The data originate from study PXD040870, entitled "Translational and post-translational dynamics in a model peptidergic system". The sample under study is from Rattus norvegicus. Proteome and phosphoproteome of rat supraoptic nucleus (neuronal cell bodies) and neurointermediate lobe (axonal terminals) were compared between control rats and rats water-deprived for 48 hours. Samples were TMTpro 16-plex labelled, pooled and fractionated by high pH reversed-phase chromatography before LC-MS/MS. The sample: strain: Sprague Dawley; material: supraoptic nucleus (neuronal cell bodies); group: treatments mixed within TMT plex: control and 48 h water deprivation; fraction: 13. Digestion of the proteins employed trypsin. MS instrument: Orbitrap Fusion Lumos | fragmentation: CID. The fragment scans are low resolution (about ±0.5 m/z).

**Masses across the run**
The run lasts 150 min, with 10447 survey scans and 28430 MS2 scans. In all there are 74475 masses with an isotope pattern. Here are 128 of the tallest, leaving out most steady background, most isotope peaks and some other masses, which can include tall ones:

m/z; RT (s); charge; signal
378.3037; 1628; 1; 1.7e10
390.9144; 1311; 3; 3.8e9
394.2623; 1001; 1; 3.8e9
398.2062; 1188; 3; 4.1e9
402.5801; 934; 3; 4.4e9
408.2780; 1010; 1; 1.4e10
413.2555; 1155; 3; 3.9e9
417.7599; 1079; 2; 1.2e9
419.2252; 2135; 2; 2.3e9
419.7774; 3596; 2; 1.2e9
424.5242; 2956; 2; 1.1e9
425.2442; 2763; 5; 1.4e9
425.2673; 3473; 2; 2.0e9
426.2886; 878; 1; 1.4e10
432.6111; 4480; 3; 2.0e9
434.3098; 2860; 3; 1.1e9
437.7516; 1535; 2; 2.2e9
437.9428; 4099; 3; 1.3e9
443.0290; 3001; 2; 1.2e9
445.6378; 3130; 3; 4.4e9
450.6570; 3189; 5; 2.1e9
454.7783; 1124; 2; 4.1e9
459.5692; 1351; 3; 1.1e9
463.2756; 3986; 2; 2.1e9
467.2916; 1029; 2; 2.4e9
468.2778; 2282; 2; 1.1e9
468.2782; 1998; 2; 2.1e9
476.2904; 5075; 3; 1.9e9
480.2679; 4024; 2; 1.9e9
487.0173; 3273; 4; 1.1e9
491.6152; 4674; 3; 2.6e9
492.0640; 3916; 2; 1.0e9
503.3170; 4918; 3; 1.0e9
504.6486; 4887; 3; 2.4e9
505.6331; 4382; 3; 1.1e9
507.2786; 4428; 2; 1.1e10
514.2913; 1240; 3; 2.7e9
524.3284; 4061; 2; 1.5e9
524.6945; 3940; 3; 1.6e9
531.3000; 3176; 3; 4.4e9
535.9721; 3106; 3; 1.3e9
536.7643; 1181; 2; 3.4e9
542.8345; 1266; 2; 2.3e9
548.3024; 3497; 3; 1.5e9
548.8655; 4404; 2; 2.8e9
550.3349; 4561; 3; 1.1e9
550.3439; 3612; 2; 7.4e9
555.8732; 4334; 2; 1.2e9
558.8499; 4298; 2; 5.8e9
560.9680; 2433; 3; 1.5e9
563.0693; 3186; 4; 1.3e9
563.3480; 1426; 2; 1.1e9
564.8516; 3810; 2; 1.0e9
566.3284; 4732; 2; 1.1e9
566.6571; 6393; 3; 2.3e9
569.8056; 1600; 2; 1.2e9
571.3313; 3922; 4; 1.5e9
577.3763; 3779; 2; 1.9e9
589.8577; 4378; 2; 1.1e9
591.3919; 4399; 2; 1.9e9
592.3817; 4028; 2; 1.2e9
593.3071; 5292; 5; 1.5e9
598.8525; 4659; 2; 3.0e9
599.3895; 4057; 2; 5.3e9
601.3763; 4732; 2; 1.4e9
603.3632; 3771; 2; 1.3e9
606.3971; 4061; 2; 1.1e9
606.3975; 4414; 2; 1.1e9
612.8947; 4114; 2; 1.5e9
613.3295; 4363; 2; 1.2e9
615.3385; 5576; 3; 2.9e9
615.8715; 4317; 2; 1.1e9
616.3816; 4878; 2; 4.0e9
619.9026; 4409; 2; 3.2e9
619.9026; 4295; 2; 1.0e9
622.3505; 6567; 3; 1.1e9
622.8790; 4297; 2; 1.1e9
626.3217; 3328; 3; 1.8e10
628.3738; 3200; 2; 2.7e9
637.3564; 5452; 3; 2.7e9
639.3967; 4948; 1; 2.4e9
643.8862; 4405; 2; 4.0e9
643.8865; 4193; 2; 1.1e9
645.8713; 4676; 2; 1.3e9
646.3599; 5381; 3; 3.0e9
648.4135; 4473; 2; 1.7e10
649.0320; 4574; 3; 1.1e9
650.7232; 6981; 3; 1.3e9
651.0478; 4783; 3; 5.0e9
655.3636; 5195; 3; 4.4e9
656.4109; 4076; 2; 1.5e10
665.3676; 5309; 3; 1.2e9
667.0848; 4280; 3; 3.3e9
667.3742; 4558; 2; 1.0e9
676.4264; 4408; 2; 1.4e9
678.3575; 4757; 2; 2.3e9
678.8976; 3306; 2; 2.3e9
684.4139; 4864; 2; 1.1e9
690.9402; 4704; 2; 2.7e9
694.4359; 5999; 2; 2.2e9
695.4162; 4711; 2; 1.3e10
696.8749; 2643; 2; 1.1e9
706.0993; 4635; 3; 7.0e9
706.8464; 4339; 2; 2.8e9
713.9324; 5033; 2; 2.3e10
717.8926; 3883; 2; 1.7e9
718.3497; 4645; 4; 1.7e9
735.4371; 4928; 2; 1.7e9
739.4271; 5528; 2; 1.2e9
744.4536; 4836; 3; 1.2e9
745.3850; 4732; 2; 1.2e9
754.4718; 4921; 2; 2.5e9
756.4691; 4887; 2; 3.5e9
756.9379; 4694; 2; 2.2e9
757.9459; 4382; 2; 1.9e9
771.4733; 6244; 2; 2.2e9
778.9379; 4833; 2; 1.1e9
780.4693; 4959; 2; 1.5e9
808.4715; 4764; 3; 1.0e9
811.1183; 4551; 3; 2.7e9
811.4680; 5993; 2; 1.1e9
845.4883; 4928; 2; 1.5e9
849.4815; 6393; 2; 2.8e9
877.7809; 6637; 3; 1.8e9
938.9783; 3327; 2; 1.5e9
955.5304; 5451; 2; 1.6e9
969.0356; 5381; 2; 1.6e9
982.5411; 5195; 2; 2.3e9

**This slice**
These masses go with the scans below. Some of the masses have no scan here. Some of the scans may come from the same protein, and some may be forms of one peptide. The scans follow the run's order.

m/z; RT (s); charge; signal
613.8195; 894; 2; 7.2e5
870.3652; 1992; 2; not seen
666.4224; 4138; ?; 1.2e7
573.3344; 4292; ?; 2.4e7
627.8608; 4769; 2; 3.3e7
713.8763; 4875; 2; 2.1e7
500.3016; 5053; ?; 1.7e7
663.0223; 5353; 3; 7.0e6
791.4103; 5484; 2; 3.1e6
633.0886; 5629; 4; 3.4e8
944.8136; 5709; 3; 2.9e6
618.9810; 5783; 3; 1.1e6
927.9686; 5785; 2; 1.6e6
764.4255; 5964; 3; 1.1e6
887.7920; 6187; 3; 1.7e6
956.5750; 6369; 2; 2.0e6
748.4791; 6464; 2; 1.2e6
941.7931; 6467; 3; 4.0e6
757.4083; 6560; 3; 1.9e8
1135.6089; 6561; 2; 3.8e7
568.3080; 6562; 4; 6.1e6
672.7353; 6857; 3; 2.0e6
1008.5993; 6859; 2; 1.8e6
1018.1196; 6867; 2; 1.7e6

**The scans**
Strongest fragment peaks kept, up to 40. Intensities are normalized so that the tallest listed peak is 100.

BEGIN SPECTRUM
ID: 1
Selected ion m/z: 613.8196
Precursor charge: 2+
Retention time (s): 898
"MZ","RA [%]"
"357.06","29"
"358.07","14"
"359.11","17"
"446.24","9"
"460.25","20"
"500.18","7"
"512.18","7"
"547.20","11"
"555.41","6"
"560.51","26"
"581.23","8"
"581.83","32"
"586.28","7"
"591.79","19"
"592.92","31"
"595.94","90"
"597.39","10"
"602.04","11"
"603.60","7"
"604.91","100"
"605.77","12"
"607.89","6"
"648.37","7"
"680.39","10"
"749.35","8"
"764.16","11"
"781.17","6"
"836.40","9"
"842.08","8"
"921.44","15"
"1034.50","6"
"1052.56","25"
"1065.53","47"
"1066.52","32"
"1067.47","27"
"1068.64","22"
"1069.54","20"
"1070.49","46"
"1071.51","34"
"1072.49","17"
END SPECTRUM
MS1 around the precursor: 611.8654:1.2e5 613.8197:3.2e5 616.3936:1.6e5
Suggested sequence: [TMTpro]-NQTTSSER [very high]
Assigned peaks:
- parent-H2O^2, 604.91
- b7, 1052.56
- y4-H2O, 460.25
- b2, 547.20
- y6, 680.39
- b5, 836.40
- b4, 749.35
- b3, 648.37
- b7-H2O, 1034.50

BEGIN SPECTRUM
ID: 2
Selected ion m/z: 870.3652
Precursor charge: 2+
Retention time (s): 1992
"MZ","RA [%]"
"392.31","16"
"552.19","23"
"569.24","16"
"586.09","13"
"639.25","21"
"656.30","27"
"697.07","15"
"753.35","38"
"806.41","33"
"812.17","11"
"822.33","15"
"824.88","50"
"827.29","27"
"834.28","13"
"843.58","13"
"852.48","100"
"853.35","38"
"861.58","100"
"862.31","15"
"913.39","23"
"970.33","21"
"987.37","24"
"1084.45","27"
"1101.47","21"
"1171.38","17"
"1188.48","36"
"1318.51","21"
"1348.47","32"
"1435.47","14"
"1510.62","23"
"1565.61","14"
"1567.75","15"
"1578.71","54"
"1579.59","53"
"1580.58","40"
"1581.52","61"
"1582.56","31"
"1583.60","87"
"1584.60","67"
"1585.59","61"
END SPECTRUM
Suggested sequence: [TMTpro]-SC[Carbamidomethyl]SNC[Carbamidomethyl]GNSFC[Carbamidomethyl]SR [very high]
Assigned peaks:
- parent-H2O^2, 861.58
- b4, 753.35
- y10, 1188.48
- y11, 1348.47
- y5, 656.30
- b7, 1084.45
- y7, 827.29
- y8, 987.37
- b2 or y4-NH3, 552.19
- b5, 913.39
- y9, 1101.47
- b3 or y5-NH3, 639.25
- b9, 1318.51
- b6 or y8-NH3, 970.33
- b8 or y10-NH3, 1171.38
- b1, 392.31
- y4, 569.24
- parent-NH3^2, 862.31
- b11, 1565.61

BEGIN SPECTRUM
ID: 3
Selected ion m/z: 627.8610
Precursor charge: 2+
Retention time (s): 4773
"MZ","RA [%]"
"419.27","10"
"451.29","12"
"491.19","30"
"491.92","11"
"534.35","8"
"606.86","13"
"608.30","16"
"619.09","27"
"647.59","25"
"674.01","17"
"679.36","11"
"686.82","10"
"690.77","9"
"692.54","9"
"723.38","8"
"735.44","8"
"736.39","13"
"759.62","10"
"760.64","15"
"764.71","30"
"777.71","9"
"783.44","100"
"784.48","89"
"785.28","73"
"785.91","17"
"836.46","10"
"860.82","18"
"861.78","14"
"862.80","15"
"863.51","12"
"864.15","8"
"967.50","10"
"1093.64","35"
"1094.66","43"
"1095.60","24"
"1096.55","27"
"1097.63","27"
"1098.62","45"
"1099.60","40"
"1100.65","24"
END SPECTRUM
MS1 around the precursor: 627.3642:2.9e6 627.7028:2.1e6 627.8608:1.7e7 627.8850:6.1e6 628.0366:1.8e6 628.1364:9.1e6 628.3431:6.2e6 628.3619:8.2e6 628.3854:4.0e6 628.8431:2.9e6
Suggested sequence: [TMTpro]-NLFGSGSLR [high]
Assigned peaks:
- parent-H2O^2, 619.09
- b4, 736.39
- b6-NH3, 863.51
- b3, 679.36
- b1, 419.27
- b7, 967.50
- y8, 836.46
- y7, 723.38

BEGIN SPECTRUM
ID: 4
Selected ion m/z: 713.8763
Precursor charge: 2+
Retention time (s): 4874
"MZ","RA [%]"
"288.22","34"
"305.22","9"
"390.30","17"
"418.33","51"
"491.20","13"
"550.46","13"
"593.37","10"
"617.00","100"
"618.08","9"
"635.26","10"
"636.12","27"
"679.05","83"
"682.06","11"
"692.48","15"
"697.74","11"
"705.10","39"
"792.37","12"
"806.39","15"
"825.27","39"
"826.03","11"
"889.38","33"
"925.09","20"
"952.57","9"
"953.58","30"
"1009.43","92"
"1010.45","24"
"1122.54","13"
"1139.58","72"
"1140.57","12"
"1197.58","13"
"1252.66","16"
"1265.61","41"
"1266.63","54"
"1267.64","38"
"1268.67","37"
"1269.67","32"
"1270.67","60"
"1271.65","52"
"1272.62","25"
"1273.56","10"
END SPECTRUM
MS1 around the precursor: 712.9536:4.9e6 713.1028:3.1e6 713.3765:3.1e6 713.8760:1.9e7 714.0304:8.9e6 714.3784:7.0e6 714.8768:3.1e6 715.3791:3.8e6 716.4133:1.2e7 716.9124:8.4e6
Suggested sequence: [TMTpro]-IGC[Carbamidomethyl]GNFGELR [very high]
Assigned peaks:
- y9, 1009.43
- b8, 1139.58
- b1, 418.33
- parent-H2O^2, 705.10
- y2, 288.22
- b6, 953.58
- a1, 390.30
- b9, 1252.66
- b5, 806.39
- b4, 692.48
- b8-NH3, 1122.54
- b8 M+1, 1140.57
- y7, 792.37
- b3, 635.26
- y8, 952.57

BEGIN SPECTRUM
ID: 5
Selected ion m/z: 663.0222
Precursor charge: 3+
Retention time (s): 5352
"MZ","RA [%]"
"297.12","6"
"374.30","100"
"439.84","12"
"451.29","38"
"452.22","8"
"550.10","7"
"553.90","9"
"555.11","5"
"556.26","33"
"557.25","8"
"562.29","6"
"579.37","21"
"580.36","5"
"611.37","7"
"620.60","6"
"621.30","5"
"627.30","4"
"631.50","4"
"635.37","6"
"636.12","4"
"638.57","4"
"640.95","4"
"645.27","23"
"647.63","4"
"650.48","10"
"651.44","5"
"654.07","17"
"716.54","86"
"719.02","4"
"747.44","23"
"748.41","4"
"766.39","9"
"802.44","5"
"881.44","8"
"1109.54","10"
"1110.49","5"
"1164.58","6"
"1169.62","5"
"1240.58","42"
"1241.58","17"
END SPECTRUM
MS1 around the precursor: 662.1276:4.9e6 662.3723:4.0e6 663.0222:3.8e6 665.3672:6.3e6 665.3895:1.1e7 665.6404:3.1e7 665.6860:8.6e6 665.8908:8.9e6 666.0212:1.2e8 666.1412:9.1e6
Suggested sequence: LEQGQPIDDLMPAQK[TMTpro] [very high]
Assigned peaks:
- y4^2, 374.30
- y10^2, 716.54
- b11, 1240.58
- y1, 451.29
- b5, 556.26
- y4, 747.44
- y2, 579.37
- b11 M+1, 1241.58
- y5^2, 439.84
- b10, 1109.54
- y3, 650.48
- b7, 766.39
- y7^2, 553.90
- b5 M+1, 557.25
- y1 M+1, 452.22
- b8, 881.44
- y8^2, 611.37
- y2-NH3, 562.29
- b6-H2O, 635.37
- b10 M+1, 1110.49
- y3 M+1, 651.44
- y2 M+1, 580.36

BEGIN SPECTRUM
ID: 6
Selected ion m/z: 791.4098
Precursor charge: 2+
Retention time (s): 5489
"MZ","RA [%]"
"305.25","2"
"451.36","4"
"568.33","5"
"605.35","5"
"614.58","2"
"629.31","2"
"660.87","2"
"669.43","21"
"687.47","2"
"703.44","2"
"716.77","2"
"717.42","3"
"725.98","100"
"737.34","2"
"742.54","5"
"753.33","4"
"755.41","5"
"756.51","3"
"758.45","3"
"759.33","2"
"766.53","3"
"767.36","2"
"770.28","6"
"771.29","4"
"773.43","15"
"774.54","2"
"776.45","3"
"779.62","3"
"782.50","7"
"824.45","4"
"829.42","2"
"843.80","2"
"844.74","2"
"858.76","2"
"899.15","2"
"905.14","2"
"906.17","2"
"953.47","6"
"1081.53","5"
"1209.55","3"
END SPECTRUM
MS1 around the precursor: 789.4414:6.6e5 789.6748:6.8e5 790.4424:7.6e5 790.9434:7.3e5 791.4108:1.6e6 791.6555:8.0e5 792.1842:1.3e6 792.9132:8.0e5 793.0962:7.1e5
Suggested sequence: [TMTpro]-SMTEAEQQQLI [high]
Assigned peaks:
- b9^2, 669.43
- parent-H2O^2, 782.50
- b6, 953.47
- b7, 1081.53
- b4, 753.33
- b5, 824.45
- b8, 1209.55
- y6, 758.45
- y7, 829.42

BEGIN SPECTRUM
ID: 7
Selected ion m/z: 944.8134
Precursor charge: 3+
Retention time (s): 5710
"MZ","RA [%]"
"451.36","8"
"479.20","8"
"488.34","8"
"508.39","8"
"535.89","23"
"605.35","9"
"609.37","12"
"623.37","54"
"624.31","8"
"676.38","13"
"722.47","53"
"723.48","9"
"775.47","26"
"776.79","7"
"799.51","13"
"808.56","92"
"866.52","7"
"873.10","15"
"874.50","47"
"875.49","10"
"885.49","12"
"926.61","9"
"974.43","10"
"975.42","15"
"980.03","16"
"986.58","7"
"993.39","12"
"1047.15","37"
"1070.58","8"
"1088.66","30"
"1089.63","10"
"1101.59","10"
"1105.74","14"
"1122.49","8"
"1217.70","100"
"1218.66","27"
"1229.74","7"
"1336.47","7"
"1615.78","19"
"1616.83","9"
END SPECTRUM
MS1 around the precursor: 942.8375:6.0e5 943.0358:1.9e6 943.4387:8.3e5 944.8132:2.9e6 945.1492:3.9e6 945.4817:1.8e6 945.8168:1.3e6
Suggested sequence: [TMTpro]-GGGEAVVTLEPC[Carbamidomethyl]EGADTYVN[Deamidated]GK[TMTpro] [very high]
Assigned peaks:
- b10, 1217.70
- y12^2, 808.56
- y3, 623.37
- y4, 722.47
- b7, 874.50
- b18-H2O^2, 1047.15
- b9, 1088.66
- b10 M+1, 1218.66
- b6, 775.47
- y12, 1615.78
- y15^2, 980.03
- y13^2, 873.10
- b8, 975.42
- b19^2 or y18-H2O^2, 1105.74
- b5, 676.38
- y12-H2O^2, 799.51
- b10^2, 609.37
- y5, 885.49
- y7, 1101.59
- b17^2, 974.43
- b9 M+1, 1089.63
- b7 M+1, 875.49
- b4, 605.35
- y12 M+1, 1616.83
- y4 M+1, 723.48
- b8^2, 488.34
- y3 M+1, 624.31
- y2, 508.39
- y1, 451.36
- b15^2, 866.52
- y9, 1229.74
- y6, 986.58

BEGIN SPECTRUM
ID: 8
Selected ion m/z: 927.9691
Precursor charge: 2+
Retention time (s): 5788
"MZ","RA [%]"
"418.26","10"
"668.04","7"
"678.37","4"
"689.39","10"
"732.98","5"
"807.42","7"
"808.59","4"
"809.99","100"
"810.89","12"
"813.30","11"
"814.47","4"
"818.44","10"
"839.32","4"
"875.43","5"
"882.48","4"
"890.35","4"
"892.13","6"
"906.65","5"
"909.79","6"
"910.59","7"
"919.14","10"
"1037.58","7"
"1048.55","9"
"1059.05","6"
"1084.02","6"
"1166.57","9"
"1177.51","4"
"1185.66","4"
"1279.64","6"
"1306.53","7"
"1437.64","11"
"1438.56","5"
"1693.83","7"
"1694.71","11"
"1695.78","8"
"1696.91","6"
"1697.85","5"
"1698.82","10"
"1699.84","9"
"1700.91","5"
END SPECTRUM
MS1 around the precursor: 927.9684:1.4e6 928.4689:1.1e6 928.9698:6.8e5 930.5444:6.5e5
Suggested sequence: [TMTpro]-LMEETEELC[Carbamidomethyl]LQR [very high]
Assigned peaks:
- y11, 1437.64
- parent-H2O^2, 919.14
- y5, 689.39
- y6, 818.44
- b1, 418.26
- b7, 1166.57
- y8, 1048.55
- y10, 1306.53
- b4, 807.42
- b6, 1037.58
- b8, 1279.64
- y11 M+1, 1438.56
- y9, 1177.51
- b5-H2O, 890.35
- b3, 678.37
- b4 M+1, 808.59

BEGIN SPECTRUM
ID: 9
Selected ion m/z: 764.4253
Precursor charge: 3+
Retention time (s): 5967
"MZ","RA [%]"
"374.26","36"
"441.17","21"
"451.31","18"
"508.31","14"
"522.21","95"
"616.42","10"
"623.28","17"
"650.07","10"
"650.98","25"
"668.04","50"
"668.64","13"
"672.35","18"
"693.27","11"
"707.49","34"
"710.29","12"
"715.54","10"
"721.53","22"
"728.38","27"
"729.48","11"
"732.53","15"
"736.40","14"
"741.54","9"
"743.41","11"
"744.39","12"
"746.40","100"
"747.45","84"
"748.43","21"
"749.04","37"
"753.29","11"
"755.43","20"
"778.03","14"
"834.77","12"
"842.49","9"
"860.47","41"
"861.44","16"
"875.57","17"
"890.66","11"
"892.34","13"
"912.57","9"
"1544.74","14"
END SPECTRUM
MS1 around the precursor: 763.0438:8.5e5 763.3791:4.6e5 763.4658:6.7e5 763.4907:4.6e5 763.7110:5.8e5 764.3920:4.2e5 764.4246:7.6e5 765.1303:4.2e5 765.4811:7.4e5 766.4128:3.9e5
Compared with scan 5, this peptide measures about 304.21 Da heavier. Recurring here: scan 5's y1, y4 and y4^2. Shifted by that mass: that scan's b5 to 860.47, b11 to 1544.74.
Suggested sequence: [TMTpro]-LEQGQPIDDLMPAQK[TMTpro] [high]
Assigned peaks:
- y4, 747.45
- y9^2, 668.04
- b5, 860.47
- y4^2, 374.26
- b10^2, 707.49
- b9^2, 650.98
- y4 M+1, 748.43
- y1, 451.31
- b4, 732.53
- b11, 1544.74
- b5-H2O, 842.49

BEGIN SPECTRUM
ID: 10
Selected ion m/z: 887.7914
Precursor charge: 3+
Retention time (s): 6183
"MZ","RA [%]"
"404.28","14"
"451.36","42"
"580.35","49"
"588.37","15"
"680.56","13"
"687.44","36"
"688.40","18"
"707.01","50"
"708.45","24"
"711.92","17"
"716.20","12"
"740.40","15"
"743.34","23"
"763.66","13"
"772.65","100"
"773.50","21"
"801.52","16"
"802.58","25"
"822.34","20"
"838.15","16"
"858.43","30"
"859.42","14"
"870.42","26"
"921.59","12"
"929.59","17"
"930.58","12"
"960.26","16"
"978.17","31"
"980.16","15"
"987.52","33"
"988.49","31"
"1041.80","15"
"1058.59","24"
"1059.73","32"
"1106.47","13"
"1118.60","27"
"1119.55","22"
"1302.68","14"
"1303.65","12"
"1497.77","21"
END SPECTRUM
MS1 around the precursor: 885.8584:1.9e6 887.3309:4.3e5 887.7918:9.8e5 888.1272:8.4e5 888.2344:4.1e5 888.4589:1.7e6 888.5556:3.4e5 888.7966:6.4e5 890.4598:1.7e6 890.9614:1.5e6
Suggested sequence: [TMTpro]-VLAVNQEN[Deamidated]EQLMEDYEK[TMTpro] [low] or [TMTpro]-VLAVN[Deamidated]QENEQLMEDYEK[TMTpro] [very low] or [TMTpro]-VLAVNQ[Deamidated]ENEQLMEDYEK[TMTpro] [very low]
Assigned peaks, assuming the first:
- b11^2, 772.65
- b10-H2O^2, 707.01
- y2, 580.35
- y1, 451.36
- b4, 687.44
- y5, 987.52
- y4, 858.43
- y6, 1118.60
- y10^2, 802.58
- b7, 1058.59
- y3, 743.34
- y6 M+1, 1119.55
- b4 M+1, 688.40
- b6, 929.59
- b12^2, 838.15
- b14^2, 960.26
- b5, 801.52
- b3, 588.37
- b15^2, 1041.80
- y4 M+1, 859.42
- b1, 404.28
- b9, 1302.68
- b11-H2O^2, 763.66
- b16^2, 1106.47
- y8^2, 680.56
- b10^2, 716.20
- b9 M+1, 1303.65
- b6 M+1, 930.58

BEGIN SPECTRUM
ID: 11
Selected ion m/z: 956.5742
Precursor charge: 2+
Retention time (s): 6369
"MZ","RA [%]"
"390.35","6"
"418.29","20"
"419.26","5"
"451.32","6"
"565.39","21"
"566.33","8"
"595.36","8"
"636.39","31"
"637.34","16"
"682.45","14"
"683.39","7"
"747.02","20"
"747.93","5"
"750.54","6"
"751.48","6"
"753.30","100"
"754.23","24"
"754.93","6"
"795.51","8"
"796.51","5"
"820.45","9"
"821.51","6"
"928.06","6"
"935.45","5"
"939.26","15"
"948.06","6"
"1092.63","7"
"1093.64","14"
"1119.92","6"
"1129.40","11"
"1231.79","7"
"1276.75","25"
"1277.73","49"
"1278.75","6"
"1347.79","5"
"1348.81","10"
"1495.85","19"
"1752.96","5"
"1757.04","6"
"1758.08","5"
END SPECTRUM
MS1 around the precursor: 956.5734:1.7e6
Suggested sequence: [TMTpro]-IFAPSPSLLSGSK[TMTpro] [very high]
Assigned peaks:
- b3, 636.39
- y10, 1276.75
- b2, 565.39
- b1, 418.29
- b3 M+1, 637.34
- y4, 682.45
- b5, 820.45
- b2 M+1, 566.33
- y3, 595.36
- y5, 795.51
- y8, 1092.63
- y4 M+1, 683.39
- a1, 390.35
- y1, 451.32
- b5 M+1, 821.51
- b1 M+1, 419.26
- y5 M+1, 796.51
- y11, 1347.79

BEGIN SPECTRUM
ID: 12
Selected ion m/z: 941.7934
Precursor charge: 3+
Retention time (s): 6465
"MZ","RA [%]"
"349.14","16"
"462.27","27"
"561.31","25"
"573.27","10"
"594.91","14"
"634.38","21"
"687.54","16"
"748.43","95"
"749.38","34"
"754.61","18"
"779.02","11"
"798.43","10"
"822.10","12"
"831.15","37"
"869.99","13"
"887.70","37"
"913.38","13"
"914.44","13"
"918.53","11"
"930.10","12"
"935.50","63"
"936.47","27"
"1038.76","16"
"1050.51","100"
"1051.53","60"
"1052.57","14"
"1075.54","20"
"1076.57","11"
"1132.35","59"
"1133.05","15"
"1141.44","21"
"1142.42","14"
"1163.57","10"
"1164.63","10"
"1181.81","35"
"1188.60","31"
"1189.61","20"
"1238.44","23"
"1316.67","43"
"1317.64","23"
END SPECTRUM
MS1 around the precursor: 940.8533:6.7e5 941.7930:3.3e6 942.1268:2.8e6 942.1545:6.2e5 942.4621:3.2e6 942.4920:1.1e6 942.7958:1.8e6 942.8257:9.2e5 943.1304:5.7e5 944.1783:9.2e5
Suggested sequence: [TMTpro]-TDLNPDN[Deamidated]LQGGDDLDPNYVLSSR [moderate] or [TMTpro]-TDLN[Deamidated]PDNLQGGDDLDPNYVLSSR [very low]
Assigned peaks, assuming the first:
- y9, 1050.51
- b4, 748.43
- y8, 935.50
- y9 M+1, 1051.53
- b18^2, 1132.35
- b9, 1316.67
- b14^2, 887.70
- b13^2, 831.15
- b19^2, 1181.81
- b4 M+1, 749.38
- b8, 1188.60
- y4, 462.27
- y8 M+1, 936.47
- y5, 561.31
- b20^2, 1238.44
- b9 M+1, 1317.64
- b3, 634.38
- b8 M+1, 1189.61
- b7, 1075.54
- y14^2, 754.61
- y3, 349.14
- b10^2, 687.54
- y19^2, 1038.76
- b8^2, 594.91
- b13-H2O^2, 822.10
- y8-NH3, 918.53
- b7 M+1, 1076.57
- y10, 1163.57

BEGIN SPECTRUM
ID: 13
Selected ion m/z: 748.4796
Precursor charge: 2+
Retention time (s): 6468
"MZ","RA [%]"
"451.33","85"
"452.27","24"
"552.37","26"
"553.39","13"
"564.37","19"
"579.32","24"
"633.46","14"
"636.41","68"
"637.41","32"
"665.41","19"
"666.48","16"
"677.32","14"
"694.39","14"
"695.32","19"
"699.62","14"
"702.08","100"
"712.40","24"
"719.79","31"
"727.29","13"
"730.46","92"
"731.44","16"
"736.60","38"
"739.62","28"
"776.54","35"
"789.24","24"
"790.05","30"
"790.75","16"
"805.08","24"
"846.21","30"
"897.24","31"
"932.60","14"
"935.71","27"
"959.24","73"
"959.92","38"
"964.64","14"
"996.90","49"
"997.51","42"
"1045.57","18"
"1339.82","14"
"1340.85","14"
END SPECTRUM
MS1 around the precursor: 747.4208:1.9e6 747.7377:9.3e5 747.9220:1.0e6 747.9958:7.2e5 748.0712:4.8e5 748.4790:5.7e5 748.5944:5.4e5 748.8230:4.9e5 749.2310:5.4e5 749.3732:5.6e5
Suggested sequence: [TMTpro]-NITLWLK[TMTpro] [high]
Assigned peaks:
- y1, 451.33
- parent-H2O^2, 739.62
- y1 M+1, 452.27
- y2, 564.37
- b6, 1045.57
- b3, 633.46
- y5, 964.64
- b5, 932.60

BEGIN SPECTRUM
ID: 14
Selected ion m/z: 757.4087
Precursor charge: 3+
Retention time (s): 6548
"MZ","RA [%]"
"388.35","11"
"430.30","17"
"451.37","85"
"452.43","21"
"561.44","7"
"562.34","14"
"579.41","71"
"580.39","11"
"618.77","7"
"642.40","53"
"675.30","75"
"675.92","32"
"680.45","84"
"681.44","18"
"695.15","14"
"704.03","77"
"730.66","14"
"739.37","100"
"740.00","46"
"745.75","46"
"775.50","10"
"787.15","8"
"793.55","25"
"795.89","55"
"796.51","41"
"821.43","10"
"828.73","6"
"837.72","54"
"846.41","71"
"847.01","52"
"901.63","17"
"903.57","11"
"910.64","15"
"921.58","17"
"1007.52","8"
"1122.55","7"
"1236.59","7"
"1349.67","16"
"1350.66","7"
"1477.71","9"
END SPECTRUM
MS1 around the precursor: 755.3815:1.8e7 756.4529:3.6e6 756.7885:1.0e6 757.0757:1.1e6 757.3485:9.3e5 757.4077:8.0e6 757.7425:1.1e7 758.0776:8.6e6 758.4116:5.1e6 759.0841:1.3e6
Suggested sequence: [TMTpro]-IC[Carbamidomethyl]DQWDNLGALTQK[TMTpro] [very high]
Assigned peaks:
- b10^2, 739.37
- y1, 451.37
- y3, 680.45
- b9^2, 704.03
- b8^2, 675.30
- b12^2, 846.41
- y2, 579.41
- b11^2, 795.89
- b12-H2O^2, 837.72
- y12^2, 847.01
- y4, 793.55
- y1 M+1, 452.43
- y3 M+1, 681.44
- y6, 921.58
- b13-H2O^2, 901.63
- b8, 1349.67
- b13^2, 910.64
- b10-H2O^2, 730.66
- y2-NH3, 562.34
- b9-H2O^2, 695.15
- y6-H2O, 903.57
- y2 M+1, 580.39
- y4-H2O, 775.50
- b4, 821.43
- b10, 1477.71
- b11-H2O^2, 787.15
- b5, 1007.52
- b8 M+1, 1350.66
- b6, 1122.55
- y2-H2O, 561.44
- b7, 1236.59
- b7^2, 618.77

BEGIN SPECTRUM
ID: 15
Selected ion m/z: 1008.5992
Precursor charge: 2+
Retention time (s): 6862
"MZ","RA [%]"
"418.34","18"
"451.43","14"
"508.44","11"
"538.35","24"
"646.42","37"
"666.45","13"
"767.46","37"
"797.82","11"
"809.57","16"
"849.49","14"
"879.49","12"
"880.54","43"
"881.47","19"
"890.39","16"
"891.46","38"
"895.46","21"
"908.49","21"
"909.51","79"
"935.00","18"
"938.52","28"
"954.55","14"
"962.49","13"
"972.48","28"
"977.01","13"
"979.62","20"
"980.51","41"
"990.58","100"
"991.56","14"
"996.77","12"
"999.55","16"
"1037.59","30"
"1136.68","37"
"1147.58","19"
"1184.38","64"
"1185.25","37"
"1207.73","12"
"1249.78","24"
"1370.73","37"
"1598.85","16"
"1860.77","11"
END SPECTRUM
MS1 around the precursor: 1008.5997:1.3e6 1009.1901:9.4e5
Suggested sequence: [TMTpro]-ILDYEVVLTQSK[TMTpro] [very high]
Assigned peaks:
- y5, 880.54
- b7, 1136.68
- b3, 646.42
- y9, 1370.73
- y4, 767.46
- b6, 1037.59
- b5, 938.52
- y2, 538.35
- b8, 1249.78
- y6, 979.62
- y5 M+1, 881.47
- b1, 418.34
- y11, 1598.85
- parent-H2O^2, 999.55
- b4, 809.57
- y1, 451.43
- y6-NH3, 962.49
- y3, 666.45
- y8, 1207.73

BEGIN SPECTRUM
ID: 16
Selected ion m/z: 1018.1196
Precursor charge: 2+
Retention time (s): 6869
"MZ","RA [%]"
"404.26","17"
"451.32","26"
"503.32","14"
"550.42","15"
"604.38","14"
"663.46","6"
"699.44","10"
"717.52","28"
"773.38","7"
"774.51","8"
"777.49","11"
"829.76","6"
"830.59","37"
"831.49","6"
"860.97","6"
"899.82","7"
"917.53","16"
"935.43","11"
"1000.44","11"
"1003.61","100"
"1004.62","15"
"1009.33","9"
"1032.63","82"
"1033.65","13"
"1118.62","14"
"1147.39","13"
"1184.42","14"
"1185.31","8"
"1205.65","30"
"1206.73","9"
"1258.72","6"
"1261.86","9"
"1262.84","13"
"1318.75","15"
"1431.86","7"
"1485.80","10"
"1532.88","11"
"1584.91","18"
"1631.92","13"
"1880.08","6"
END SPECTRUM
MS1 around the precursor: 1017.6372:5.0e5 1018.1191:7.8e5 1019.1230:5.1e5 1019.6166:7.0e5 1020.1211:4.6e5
Suggested sequence: [TMTpro]-VVTLLSDPENIVK[TMTpro] [very high]
Assigned peaks:
- y6, 1003.61
- b7, 1032.63
- b5, 830.59
- y8, 1205.65
- b4, 717.52
- y1, 451.32
- b12, 1584.91
- b1, 404.26
- b6, 917.53
- y9, 1318.75
- y2, 550.42
- y6 M+1, 1004.62
- y7, 1118.62
- b2, 503.32
- b3, 604.38
- b7 M+1, 1033.65
- y12, 1631.92
- y4, 777.49
- y11, 1532.88
- b4-H2O, 699.44
- b11, 1485.80
- parent-H2O^2, 1009.33
- y8 M+1, 1206.73
- y10, 1431.86
- b5 M+1, 831.49
- b9, 1258.72
- y3, 663.46

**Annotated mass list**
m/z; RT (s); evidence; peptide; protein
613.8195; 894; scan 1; [TMTpro]-NQTTSSER; Csnk1g1
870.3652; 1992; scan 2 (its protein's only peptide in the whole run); [TMTpro]-SC[Carbamidomethyl]SNC[Carbamidomethyl]GNSFC[Carbamidomethyl]SR; Zfyve27 (rests on one peptide)
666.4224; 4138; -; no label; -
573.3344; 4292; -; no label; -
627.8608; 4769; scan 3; [TMTpro]-NLFGSGSLR; Kif1a
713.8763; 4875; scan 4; [TMTpro]-IGC[Carbamidomethyl]GNFGELR; Csnk1g1 (or a close relative)
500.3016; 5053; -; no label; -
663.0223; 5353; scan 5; LEQGQPIDDLMPAQK[TMTpro]; Ckb
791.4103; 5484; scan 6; [TMTpro]-SMTEAEQQQLI; Ckb
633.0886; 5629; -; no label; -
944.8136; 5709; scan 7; [TMTpro]-GGGEAVVTLEPC[Carbamidomethyl]EGADTYVN[Deamidated]GK[TMTpro]; Kif1a
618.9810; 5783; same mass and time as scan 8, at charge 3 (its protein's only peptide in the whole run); [TMTpro]-LMEETEELC[Carbamidomethyl]LQR; Plekhd1 (rests on one peptide)
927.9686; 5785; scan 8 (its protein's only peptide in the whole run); [TMTpro]-LMEETEELC[Carbamidomethyl]LQR; Plekhd1 (rests on one peptide)
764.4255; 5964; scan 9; [TMTpro]-LEQGQPIDDLMPAQK[TMTpro]; Ckb
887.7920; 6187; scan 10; [TMTpro]-VLAVNQEN[Deamidated]EQLMEDYEK[TMTpro] (site uncertain); Actn1
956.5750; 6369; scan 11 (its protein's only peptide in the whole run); [TMTpro]-IFAPSPSLLSGSK[TMTpro]; Ankrd34b (rests on one peptide)
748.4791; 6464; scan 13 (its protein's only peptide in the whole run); [TMTpro]-NITLWLK[TMTpro]; Crnkl1 (rests on one peptide)
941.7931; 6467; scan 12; [TMTpro]-TDLNPDN[Deamidated]LQGGDDLDPNYVLSSR (site uncertain); Ckb
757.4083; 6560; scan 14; [TMTpro]-IC[Carbamidomethyl]DQWDNLGALTQK[TMTpro]; Actn1
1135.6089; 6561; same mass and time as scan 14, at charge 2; [TMTpro]-IC[Carbamidomethyl]DQWDNLGALTQK[TMTpro]; Actn1
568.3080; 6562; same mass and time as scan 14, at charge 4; [TMTpro]-IC[Carbamidomethyl]DQWDNLGALTQK[TMTpro]; Actn1
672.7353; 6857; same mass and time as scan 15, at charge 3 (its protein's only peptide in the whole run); [TMTpro]-ILDYEVVLTQSK[TMTpro]; Il6st (rests on one peptide)
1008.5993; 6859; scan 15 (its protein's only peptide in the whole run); [TMTpro]-ILDYEVVLTQSK[TMTpro]; Il6st (rests on one peptide)
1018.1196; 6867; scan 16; [TMTpro]-VVTLLSDPENIVK[TMTpro]; Pik3r4

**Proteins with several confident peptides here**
- Scans 1 and 4: 2 peptides of non-specific serine/threonine protein kinase (Csnk1g1, A0A8I5ZUI8). These scans cover residues 50-59 and 368-375 of its 467 residues. 1 of the peptides could also come from a close relative.
- Scans 3 and 7: 2 peptides of Kinesin-like protein KIF1A (Kif1a, F1M4A4). These scans cover residues 558-579 and 1323-1331 of its 1707 residues.
- Scans 5, 6, 9 and 12: 3 peptides of Creatine kinase B-type (Ckb, P07335). These scans cover residues 108-130, 178-188 and 367-381 of its 381 residues.
- Scans 10 and 14: 2 peptides of Alpha-actinin-1 (Actn1, Q9Z1P2). These scans cover residues 265-281 and 479-492 of its 892 residues.